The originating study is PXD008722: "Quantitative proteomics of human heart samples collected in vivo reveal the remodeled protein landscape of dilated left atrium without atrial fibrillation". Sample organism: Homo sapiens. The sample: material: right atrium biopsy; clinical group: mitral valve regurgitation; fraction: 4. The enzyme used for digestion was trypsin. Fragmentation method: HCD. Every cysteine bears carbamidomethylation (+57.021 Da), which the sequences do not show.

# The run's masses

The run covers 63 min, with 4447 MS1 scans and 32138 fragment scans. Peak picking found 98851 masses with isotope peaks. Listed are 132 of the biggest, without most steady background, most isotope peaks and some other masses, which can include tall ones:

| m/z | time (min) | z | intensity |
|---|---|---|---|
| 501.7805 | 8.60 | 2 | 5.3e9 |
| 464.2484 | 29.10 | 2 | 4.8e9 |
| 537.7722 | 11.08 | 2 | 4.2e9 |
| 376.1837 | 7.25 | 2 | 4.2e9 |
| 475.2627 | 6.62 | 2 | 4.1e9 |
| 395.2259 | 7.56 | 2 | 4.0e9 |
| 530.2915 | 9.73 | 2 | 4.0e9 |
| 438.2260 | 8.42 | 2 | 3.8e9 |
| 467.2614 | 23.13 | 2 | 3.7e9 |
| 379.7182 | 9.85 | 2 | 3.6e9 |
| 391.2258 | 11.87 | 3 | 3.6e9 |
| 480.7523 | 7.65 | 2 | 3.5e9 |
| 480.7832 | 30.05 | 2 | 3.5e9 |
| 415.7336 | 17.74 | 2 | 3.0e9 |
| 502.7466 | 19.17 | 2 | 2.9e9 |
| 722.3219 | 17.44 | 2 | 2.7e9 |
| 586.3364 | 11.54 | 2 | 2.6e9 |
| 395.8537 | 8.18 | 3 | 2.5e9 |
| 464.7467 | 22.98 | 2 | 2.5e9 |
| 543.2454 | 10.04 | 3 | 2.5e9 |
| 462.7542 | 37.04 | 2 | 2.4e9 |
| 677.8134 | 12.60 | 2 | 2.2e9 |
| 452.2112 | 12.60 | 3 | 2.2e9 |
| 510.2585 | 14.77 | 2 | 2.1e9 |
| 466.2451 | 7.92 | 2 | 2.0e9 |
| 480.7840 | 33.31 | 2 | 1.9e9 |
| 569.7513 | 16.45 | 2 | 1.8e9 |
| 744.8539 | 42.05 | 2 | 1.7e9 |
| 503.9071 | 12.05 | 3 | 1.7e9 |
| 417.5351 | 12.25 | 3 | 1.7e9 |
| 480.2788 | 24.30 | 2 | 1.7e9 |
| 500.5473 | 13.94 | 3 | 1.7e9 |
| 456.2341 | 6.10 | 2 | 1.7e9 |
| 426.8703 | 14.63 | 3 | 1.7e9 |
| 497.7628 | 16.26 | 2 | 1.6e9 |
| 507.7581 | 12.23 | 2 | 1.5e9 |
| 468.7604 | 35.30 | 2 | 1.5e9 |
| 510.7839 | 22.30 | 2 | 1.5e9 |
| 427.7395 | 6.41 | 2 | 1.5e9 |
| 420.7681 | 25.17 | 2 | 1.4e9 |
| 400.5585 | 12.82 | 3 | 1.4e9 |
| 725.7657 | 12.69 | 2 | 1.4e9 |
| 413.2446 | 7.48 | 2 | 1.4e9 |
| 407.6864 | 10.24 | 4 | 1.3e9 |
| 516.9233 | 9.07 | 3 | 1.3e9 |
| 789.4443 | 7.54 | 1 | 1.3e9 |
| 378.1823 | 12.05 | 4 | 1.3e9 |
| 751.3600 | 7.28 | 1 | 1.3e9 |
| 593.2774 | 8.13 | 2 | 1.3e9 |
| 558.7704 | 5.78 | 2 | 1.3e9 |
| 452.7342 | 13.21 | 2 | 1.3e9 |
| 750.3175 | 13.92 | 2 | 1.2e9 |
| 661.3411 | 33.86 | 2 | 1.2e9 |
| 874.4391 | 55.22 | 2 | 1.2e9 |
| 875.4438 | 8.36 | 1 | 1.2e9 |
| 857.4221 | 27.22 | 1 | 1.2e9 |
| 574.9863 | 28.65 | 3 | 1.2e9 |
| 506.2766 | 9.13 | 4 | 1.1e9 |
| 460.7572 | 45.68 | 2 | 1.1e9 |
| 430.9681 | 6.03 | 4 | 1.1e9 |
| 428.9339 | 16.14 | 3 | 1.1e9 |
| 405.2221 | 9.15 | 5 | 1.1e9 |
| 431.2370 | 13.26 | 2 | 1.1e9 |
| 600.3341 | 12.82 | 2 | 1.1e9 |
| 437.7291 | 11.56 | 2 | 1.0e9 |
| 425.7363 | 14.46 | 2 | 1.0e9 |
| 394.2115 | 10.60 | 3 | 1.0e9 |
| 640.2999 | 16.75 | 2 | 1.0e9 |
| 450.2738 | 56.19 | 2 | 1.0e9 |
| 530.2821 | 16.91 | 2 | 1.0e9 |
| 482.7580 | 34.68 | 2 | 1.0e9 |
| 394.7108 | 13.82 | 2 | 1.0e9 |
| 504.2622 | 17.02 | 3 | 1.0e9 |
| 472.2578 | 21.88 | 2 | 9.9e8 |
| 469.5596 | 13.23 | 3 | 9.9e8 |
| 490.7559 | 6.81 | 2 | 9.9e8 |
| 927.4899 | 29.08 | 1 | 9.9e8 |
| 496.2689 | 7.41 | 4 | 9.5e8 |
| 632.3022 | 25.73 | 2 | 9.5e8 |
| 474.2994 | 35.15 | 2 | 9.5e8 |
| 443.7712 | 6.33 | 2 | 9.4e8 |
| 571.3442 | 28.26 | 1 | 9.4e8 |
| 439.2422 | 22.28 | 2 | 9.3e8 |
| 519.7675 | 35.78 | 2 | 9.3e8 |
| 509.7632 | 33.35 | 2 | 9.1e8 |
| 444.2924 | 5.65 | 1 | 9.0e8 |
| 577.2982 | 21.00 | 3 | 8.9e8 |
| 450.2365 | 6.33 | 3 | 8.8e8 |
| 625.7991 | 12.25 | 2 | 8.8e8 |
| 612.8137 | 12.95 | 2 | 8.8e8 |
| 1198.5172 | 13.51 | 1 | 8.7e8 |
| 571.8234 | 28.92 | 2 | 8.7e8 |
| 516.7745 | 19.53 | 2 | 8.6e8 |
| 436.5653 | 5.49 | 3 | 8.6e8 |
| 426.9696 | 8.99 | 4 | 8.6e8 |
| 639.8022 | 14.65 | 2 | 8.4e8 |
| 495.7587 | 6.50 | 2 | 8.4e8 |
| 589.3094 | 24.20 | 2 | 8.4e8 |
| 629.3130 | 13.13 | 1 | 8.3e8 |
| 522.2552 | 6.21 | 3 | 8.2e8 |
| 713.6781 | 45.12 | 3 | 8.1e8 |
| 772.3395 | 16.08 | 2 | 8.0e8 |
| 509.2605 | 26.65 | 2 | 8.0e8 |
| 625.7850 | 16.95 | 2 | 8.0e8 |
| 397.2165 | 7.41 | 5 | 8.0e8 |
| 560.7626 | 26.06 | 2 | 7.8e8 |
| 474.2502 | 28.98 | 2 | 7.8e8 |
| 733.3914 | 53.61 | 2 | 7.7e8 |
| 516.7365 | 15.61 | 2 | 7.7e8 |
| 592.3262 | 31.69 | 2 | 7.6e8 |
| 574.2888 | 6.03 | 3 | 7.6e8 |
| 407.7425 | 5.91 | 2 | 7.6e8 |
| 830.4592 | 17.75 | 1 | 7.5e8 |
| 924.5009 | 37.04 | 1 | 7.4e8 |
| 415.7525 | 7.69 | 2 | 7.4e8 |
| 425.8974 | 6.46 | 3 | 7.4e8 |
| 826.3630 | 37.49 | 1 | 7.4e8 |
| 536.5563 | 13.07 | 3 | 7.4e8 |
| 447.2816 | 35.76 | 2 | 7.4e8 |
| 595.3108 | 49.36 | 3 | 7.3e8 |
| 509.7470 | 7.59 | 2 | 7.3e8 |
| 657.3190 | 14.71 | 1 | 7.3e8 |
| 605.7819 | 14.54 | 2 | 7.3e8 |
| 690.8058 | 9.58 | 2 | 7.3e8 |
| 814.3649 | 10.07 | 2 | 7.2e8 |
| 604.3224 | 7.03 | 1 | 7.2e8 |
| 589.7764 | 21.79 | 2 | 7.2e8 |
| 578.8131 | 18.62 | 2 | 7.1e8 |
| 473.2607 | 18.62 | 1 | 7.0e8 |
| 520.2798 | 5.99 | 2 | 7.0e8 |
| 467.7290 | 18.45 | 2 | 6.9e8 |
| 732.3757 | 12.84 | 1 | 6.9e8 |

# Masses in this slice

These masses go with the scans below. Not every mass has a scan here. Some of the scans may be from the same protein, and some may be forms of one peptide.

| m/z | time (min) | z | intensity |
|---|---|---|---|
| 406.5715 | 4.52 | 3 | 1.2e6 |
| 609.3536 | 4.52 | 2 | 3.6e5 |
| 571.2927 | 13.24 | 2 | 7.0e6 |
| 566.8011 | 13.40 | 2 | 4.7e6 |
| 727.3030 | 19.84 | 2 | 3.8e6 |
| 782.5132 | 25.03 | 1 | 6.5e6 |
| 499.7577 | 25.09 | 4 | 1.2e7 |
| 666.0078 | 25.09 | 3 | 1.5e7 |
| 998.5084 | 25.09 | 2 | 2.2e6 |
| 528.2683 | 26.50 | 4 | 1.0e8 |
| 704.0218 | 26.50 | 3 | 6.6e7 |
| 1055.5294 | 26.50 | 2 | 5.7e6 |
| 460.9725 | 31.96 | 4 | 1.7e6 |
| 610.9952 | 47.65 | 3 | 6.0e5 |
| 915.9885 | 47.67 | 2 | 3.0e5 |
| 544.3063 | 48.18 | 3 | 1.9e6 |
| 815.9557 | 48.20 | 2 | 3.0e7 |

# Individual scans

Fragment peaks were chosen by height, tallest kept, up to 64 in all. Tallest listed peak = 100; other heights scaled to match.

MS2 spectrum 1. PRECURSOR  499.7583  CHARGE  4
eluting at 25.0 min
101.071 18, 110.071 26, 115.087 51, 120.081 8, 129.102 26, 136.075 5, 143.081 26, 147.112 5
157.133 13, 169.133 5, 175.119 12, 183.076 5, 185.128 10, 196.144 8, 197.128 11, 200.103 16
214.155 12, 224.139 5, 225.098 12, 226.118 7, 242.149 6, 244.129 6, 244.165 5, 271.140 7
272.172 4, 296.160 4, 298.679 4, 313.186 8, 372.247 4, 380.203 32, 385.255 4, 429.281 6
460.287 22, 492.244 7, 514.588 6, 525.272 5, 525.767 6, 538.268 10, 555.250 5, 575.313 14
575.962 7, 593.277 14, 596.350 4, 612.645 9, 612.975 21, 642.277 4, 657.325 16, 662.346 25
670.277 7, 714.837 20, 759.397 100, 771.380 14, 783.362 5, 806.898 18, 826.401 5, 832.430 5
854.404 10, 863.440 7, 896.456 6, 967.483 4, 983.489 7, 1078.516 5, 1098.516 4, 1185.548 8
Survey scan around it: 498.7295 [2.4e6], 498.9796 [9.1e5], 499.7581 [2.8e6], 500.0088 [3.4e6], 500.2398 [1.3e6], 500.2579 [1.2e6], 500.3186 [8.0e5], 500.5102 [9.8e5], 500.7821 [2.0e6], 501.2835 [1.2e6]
Interpreted peaks:
101.071,immonium Q
110.071,immonium H
115.087,a2
143.081,b2
157.133,LA-CO internal
175.119,y1
185.128,LA internal
200.103,AQ internal
214.155,QL-CO internal
225.098,SH internal
242.149,QL internal
244.129,DK internal
271.140,b3
313.186,AQL internal
380.203,y7(2+)
460.287,y4
492.244,y9(2+)
514.588,y14(3+)
538.268,y15(3+)
575.313,y5
575.962,y16(3+)
593.277,y11(2+)
657.325,y12(2+)
662.346,y6
714.837,y13(2+)
759.397,y7
771.380,y14(2+)
806.898,y15(2+)
863.440,y16(2+)
896.456,y8
983.489,y9
1098.516,y10
1185.548,y11
Top candidate: AAQLALDKSDSHPSDALTR, 0.99

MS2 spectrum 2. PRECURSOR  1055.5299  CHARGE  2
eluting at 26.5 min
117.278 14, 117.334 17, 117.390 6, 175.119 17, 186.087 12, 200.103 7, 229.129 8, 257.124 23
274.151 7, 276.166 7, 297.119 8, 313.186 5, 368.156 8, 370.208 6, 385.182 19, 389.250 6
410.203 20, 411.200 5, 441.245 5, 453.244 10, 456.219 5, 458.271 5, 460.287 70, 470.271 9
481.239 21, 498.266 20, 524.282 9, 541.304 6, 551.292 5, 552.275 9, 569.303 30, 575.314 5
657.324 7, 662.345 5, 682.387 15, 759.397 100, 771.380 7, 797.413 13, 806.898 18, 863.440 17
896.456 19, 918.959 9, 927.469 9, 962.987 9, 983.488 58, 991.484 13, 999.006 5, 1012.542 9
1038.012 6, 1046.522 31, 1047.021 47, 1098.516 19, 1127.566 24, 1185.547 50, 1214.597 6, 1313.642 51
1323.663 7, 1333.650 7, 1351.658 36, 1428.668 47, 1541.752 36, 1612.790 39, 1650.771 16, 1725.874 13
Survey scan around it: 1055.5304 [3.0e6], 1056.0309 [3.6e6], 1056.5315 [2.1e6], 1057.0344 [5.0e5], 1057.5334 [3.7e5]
Against scan 1, this peptide measures about 114.04 Da heavier. Recurring here: scan 1's y8, y9, y10, y11, y12(2+), y14(2+), y15(2+) and y16(2+). Moved by the same mass: that scan's b2 to 257.124 (b4 here), b3 to 385.182 (b5 here).
Interpreted peaks:
175.119,y1
186.087,b3
200.103,AQ internal
229.129,a4
257.124,b4
276.166,y2
313.186,AQL internal
368.156,b5-NH3
385.182,b5
389.250,y3
460.287,y4
470.271,a6
481.239,b6-NH3
498.266,b6
541.304,a7
551.292,b7-H2O
552.275,b7-NH3
569.303,b7
575.314,y5
657.324,y12(2+)
662.345,y6
682.387,b8
759.397,y7
771.380,y14(2+)
797.413,b9
806.898,y15(2+)
863.440,y16(2+)
896.456,y8
918.959,y17-NH3(2+)
927.469,y17(2+)
962.987,y18(2+)
983.488,y9
1012.542,b11
1046.522,precursor-H2O(2+)
1047.021,precursor-NH3(2+)
1098.516,y10
1127.566,b12
1185.547,y11
1214.597,b13
1313.642,y12
1323.663,a14
1333.650,b14-H2O
1351.658,b14
1428.668,y13
1541.752,y14
1612.790,y15
1650.771,b17
1725.874,y16
Top candidate: GGAAQLALDKSDSHPSDALTR, 0.99

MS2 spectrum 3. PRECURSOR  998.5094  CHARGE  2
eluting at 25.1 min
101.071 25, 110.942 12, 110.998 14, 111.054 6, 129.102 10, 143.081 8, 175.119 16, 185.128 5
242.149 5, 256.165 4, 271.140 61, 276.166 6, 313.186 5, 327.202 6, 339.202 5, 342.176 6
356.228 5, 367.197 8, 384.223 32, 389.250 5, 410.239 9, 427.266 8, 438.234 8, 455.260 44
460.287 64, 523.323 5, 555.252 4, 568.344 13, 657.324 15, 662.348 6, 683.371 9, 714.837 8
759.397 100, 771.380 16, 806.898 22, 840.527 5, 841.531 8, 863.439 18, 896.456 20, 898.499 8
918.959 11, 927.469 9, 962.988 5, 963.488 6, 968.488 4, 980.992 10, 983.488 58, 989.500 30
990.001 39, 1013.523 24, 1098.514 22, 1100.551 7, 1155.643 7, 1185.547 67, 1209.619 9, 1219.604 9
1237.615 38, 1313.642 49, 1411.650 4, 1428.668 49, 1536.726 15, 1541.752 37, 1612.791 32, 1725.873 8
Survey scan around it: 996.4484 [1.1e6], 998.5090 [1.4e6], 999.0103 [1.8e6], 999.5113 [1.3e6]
The same neutral mass as scan 1, in a different charge state and at about the same time. Recurring here: scan 1's y9, y10, y11, y12(2+), y13(2+), y14(2+), y15(2+) and y16(2+).
Interpreted peaks:
101.071,immonium Q
143.081,b2
175.119,y1
185.128,LA internal
242.149,QL internal
271.140,b3
276.166,y2
313.186,AQL internal
356.228,a4
367.197,b4-NH3
384.223,b4
389.250,y3
427.266,a5
438.234,b5-NH3
455.260,b5
460.287,y4
568.344,b6
657.324,y12(2+)
662.348,y6
683.371,b7
714.837,y13(2+)
759.397,y7
771.380,y14(2+)
806.898,y15(2+)
863.439,y16(2+)
896.456,y8
898.499,b9
918.959,y17-NH3(2+)
927.469,y17(2+)
962.988,y18(2+)
963.488,y18(2+) isotope
983.488,y9
989.500,precursor-H2O(2+)
990.001,precursor-NH3(2+)
1013.523,b10
1098.514,y10
1100.551,b11
1185.547,y11
1209.619,a12
1219.604,b12-H2O
1237.615,b12
1313.642,y12
1411.650,y13-NH3
1428.668,y13
1536.726,b15
1541.752,y14
1612.791,y15
1725.873,y16
Top candidate: AAQLALDKSDSHPSDALTR, 0.99

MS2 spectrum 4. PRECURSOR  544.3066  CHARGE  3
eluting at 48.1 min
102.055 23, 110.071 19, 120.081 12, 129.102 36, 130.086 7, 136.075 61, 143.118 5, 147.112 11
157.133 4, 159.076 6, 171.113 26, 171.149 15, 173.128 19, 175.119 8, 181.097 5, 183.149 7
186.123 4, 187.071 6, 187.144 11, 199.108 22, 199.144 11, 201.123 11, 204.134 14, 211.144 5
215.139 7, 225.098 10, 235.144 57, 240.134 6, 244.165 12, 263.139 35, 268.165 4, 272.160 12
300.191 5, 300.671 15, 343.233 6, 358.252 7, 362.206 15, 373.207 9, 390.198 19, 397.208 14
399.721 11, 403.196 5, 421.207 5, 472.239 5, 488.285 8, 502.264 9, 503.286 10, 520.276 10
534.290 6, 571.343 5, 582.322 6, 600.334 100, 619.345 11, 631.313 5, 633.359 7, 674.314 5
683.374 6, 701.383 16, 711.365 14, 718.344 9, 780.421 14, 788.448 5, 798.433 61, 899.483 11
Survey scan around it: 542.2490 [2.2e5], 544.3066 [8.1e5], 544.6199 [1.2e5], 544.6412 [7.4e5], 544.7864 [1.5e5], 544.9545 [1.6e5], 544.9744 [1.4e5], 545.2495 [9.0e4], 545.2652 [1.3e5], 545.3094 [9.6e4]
Interpreted peaks:
102.055,immonium E
129.102,y1-H2O
130.086,y1-NH3
136.075,immonium Y
143.118,GI-CO internal
147.112,y1
159.076,TG internal
171.113,GI internal
171.149,VV-CO internal
173.128,VT-CO internal
181.097,TP-H2O internal
183.149,PL-CO internal
186.123,y2-H2O
187.071,GE internal
187.144,IT-CO internal
199.108,TP internal
199.144,VV internal
201.123,VT internal
204.134,y2
211.144,PL internal
215.139,IT internal
235.144,a2
263.139,b2
268.165,PLG internal
272.160,TGI internal
300.191,VVT internal
300.671,y6(2+)
362.206,b3
373.207,TGIT internal
390.198,y4
397.208,TPTP internal
399.721,y8(2+)
503.286,y5
582.322,y6-H2O
600.334,y6
619.345,b6
683.374,y7-H2O
701.383,y7
780.421,y8-H2O
798.433,y8
899.483,y9
Top candidate: YVVVTGITPTPLGEGK, 0.99

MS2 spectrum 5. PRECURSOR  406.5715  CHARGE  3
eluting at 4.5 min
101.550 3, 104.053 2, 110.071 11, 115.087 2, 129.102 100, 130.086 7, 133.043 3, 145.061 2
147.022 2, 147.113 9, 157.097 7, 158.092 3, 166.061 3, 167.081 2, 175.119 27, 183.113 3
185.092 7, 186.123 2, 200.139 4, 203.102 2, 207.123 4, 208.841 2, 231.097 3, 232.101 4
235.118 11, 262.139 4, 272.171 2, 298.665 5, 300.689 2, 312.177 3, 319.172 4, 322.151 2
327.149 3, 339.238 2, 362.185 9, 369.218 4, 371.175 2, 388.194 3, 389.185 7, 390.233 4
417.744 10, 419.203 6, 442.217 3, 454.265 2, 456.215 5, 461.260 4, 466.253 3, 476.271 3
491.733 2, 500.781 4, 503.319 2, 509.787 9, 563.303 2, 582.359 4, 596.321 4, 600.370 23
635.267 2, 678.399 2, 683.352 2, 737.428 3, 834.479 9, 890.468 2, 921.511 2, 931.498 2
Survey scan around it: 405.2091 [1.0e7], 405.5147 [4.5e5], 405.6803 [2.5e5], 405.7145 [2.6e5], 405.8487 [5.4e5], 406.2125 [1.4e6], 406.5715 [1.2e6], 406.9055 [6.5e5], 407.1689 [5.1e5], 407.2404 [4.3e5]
Interpreted peaks:
110.071,immonium H
129.102,y1-H2O
130.086,y1-NH3
147.113,y1
183.113,b2-NH3
200.139,b2
262.139,y2
300.689,y5(2+)
322.151,SPH internal
339.238,PIK internal
369.218,y6(2+)
390.233,y3
417.744,y7(2+)
419.203,PSPH internal
454.265,PIKD internal
461.260,y8(2+)
500.781,y9-H2O(2+)
503.319,y4
509.787,y9(2+)
582.359,y5-H2O
600.370,y5
737.428,y6
834.479,y7
921.511,y8
Top candidate: AKPSPHPIKDK, 0.99

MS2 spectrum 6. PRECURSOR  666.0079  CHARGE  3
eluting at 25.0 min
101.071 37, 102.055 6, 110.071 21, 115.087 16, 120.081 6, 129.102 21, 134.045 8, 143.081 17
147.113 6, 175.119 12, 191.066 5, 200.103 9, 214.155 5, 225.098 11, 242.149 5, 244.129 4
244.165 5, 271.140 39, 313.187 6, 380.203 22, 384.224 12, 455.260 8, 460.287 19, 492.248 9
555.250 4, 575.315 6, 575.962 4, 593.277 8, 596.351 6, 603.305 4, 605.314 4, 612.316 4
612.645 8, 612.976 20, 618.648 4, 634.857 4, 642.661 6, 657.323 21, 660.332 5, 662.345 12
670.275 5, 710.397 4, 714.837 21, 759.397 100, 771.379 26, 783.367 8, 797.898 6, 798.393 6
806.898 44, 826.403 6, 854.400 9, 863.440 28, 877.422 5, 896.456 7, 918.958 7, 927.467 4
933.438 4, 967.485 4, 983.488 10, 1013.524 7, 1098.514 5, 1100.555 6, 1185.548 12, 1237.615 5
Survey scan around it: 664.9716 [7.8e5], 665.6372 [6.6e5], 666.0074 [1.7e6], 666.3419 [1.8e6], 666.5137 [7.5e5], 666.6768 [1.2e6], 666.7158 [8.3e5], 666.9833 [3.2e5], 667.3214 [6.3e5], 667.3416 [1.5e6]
The same neutral mass as scan 1, in a different charge state and at about the same time. The peaks in common include that scan's y11, y11(2+), y12(2+), y13(2+), y14(2+), y15(2+), y16(2+) and y16(3+).
Interpreted peaks:
101.071,immonium Q
110.071,immonium H
115.087,a2
143.081,b2
175.119,y1
200.103,AQ internal
214.155,QL-CO internal
225.098,SH internal
242.149,QL internal
244.129,DK internal
271.140,b3
313.187,AQL internal
380.203,y7(2+)
384.224,b4
455.260,b5
460.287,y4
492.248,y9(2+)
575.315,y5
575.962,y16(3+)
593.277,y11(2+)
618.648,y17(3+)
657.323,y12(2+)
660.332,precursor-NH3(3+)
662.345,y6
714.837,y13(2+)
759.397,y7
771.379,y14(2+)
797.898,y15-H2O(2+)
798.393,y15-H2O(2+) isotope
806.898,y15(2+)
863.440,y16(2+)
896.456,y8
918.958,y17-NH3(2+)
927.467,y17(2+)
983.488,y9
1013.524,b10
1098.514,y10
1100.555,b11
1185.548,y11
1237.615,b12
Top candidate: AAQLALDKSDSHPSDALTR, 0.99

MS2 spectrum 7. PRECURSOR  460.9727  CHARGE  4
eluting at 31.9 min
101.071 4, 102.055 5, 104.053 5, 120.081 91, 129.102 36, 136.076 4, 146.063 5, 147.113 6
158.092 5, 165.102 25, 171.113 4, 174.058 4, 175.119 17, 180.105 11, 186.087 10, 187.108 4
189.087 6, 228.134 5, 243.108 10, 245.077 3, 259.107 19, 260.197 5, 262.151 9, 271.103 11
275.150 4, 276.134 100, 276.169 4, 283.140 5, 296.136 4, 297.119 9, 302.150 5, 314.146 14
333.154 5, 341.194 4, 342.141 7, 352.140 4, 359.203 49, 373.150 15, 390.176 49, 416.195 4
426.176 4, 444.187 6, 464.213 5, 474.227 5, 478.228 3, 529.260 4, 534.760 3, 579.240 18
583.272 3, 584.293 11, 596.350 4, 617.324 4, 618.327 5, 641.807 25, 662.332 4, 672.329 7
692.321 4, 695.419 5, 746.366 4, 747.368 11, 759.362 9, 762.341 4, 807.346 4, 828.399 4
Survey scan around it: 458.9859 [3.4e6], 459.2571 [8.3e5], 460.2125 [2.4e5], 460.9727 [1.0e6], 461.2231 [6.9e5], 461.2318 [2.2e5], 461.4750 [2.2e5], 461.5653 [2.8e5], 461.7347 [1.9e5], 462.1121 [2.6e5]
Interpreted peaks:
120.081,immonium F
136.076,immonium Y
158.092,y1-NH3
175.119,y1
180.105,y3(2+)
262.151,y2
283.140,b3-H2O
341.194,y3-H2O
359.203,y3
464.213,b4
474.227,y4
478.228,DFKS internal
579.240,b5
672.329,y6
692.321,b6
759.362,y7
807.346,b7
Top candidate: DGKYDLDFKSPTDPSR, 0.99

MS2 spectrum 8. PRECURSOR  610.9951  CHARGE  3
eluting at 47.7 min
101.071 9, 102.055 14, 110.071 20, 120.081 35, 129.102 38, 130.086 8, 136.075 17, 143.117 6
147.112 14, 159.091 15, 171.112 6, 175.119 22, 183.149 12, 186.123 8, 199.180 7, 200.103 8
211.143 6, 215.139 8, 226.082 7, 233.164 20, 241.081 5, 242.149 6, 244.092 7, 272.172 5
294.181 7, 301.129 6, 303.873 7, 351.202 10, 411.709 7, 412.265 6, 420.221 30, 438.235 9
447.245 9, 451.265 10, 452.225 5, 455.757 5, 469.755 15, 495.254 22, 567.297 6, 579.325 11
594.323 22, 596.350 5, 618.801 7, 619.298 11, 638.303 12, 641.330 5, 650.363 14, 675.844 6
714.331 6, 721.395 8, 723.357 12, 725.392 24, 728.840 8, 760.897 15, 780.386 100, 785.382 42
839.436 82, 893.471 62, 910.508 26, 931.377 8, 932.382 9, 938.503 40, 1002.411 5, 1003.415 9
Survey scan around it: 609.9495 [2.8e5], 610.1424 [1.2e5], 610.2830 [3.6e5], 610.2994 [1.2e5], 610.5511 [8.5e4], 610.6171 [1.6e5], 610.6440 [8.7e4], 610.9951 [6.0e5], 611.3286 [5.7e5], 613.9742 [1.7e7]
Interpreted peaks:
102.055,immonium E
120.081,immonium F
129.102,a2
130.086,y1-NH3
143.117,LG-CO internal
147.112,y1
171.112,LG internal
226.082,EN-H2O internal
244.092,EN internal
294.181,y2
351.202,y3
411.709,b8-NH3(2+)
412.265,b4
420.221,b8(2+)
438.235,y4
469.755,b9(2+)
495.254,y5
579.325,b6-NH3
594.323,y6
596.350,b6
725.392,b7
780.386,y8
839.436,b8
893.471,y9
910.508,a9
938.503,b9
Top candidate: GVRVPSENVLGEVGSGFK, 0.99

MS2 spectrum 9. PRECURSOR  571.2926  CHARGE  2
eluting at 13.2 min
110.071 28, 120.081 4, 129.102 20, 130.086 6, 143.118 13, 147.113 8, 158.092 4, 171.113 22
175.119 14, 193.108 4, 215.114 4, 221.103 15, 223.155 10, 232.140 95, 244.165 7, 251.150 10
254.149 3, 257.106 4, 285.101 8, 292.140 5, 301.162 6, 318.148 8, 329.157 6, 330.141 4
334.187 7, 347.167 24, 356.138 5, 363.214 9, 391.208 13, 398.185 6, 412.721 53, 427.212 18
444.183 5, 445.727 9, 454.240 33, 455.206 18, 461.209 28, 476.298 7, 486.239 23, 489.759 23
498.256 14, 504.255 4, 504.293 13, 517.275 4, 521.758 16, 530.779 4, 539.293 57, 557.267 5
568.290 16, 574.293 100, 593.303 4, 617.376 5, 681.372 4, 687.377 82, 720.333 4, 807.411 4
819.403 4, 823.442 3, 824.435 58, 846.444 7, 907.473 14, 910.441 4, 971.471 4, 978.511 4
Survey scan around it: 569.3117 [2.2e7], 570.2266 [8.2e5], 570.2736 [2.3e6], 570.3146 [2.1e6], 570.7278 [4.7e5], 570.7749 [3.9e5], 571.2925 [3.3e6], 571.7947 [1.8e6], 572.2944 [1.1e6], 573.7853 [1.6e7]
Interpreted peaks:
110.071,immonium H
143.118,a2
158.092,y1-NH3
171.113,b2
175.119,y1
215.114,y2-NH3
223.155,HI-CO internal
232.140,y2
251.150,HI internal
254.149,b3-CH4SO
257.106,M(ox)H-CO internal
285.101,M(ox)H internal
318.148,b3
329.157,y3-H2O
330.141,y3-NH3
347.167,y3
356.138,AM(ox)H internal
391.208,b4-CH4SO
398.185,M(ox)HI internal
412.721,y7(2+)
427.212,a4
444.183,y4-NH3
454.240,y8-CH4SO(2+)
455.206,b4
461.209,y4
486.239,y8(2+)
489.759,y9-CH4SO(2+)
504.293,b5-CH4SO
521.758,y9(2+)
539.293,precursor-CH4SO(2+)
557.267,y5-NH3
568.290,b5
574.293,y5
617.376,b6-CH4SO
681.372,b6
687.377,y6
807.411,y7-NH3
824.435,y7
846.444,b8-CH4SO
907.473,y8-CH4SO
910.441,b8
971.471,y8
978.511,y9-CH4SO
Top candidate: VAM(ox)HILNN(deam)GR, 0.99

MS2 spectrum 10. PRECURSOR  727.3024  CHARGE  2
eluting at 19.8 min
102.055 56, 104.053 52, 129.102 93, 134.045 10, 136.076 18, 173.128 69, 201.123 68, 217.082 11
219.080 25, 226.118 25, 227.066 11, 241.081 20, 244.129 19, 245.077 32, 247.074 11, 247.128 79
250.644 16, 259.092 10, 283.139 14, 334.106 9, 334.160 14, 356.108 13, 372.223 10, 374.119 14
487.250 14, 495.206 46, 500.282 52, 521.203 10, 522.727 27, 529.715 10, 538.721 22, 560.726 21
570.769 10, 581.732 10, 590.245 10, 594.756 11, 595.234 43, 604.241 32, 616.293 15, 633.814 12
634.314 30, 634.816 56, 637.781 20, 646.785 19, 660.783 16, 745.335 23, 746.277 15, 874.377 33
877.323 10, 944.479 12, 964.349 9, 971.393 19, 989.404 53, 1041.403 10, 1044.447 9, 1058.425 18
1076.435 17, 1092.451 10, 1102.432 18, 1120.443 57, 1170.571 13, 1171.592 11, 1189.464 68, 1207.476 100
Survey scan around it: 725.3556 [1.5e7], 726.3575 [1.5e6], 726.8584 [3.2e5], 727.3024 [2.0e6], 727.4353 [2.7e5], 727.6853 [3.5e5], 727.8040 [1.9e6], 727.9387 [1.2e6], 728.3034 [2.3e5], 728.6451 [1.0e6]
Interpreted peaks:
102.055,immonium E
104.053,immonium M
134.045,y1
173.128,SL-CO internal
201.123,SL internal
217.082,DE-CO internal
219.080,MS internal
226.118,b2-H2O
227.066,DE-H2O internal
241.081,EE-H2O internal
244.129,b2
245.077,DE internal
247.074,DM internal
247.128,y2
259.092,EE internal
334.106,DMS internal
334.160,y3
356.108,DEE-H2O internal
372.223,b3
374.119,DEE internal
487.250,b4
495.206,b8(2+)
560.726,b9(2+)
595.234,b10-H2O(2+)
604.241,b10(2+)
616.293,b5
660.783,b11(2+)
745.335,b6
874.377,b7
971.393,b8-H2O
989.404,b8
1092.451,a9
1102.432,b9-H2O
1120.443,b9
1189.464,b10-H2O
1207.476,b10
Top candidate: DKKDEEEDMSLD, 0.99

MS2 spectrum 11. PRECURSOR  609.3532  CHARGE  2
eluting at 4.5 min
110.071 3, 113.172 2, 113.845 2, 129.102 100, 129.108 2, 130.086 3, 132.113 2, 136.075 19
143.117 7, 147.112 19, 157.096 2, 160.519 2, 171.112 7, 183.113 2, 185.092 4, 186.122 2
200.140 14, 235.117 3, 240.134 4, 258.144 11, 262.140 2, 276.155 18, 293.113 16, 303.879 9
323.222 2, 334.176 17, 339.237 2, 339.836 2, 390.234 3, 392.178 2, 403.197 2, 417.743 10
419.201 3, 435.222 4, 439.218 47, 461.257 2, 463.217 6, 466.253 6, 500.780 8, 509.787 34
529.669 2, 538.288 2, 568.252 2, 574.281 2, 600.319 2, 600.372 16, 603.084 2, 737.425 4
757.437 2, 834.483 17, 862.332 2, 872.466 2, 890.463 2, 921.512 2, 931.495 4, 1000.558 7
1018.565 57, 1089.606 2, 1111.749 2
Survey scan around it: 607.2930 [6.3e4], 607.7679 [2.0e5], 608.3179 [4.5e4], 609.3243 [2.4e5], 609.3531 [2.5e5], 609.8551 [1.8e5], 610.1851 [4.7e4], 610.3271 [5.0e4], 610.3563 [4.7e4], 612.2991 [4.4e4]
The same neutral mass as scan 5, at another charge and at about the same time. Shared peaks include that scan's y3, y5, y6, y7, y7(2+), y8, y8(2+) and y9(2+).
Interpreted peaks:
110.071,immonium H
129.102,y1-H2O
130.086,y1-NH3
147.112,y1
183.113,b2-NH3
200.140,b2
262.140,y2
339.237,PIK internal
390.234,y3
417.743,y7(2+)
419.201,PSPH internal
461.257,y8(2+)
500.780,y9-H2O(2+)
509.787,y9(2+)
600.319,b6-H2O
600.372,y5
737.425,y6
834.483,y7
921.512,y8
1000.558,y9-H2O
1018.565,y9
Top candidate: AKPSPHPIKDK, 0.99

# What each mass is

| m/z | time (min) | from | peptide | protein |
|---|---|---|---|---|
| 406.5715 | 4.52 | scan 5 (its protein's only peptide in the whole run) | AKPSPHPIKDK | ZMYND8 (rests on one peptide) |
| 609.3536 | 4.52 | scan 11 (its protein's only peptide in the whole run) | AKPSPHPIKDK | ZMYND8 (rests on one peptide) |
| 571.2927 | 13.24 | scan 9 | VAM(ox)HILNN(deam)GR | ACADVL |
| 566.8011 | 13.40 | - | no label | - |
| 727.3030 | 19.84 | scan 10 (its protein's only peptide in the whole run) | DKKDEEEDMSLD | ADRM1 (rests on one peptide) |
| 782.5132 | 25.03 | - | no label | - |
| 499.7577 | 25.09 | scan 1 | AAQLALDKSDSHPSDALTR | ACADVL |
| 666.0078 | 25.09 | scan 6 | AAQLALDKSDSHPSDALTR | ACADVL |
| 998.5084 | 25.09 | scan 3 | AAQLALDKSDSHPSDALTR | ACADVL |
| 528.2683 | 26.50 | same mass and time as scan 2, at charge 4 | GGAAQLALDKSDSHPSDALTR | ACADVL |
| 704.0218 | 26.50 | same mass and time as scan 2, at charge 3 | GGAAQLALDKSDSHPSDALTR | ACADVL |
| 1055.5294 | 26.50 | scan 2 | GGAAQLALDKSDSHPSDALTR | ACADVL |
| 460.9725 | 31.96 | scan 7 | DGKYDLDFKSPTDPSR | ENO2 |
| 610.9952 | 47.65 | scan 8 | GVRVPSENVLGEVGSGFK | ACADVL |
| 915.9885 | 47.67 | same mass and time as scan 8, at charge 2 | GVRVPSENVLGEVGSGFK | ACADVL |
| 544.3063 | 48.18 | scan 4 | YVVVTGITPTPLGEGK | MTHFD1 |
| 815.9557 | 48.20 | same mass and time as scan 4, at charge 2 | YVVVTGITPTPLGEGK | MTHFD1 |

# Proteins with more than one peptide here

- Scans 1, 2, 3, 6, 8 and 9: 4 peptides of Very long-chain specific acyl-CoA dehydrogenase, mitochondrial (ACADVL, P49748). These scans cover residues 42-62 and 314-341 of its 655 residues.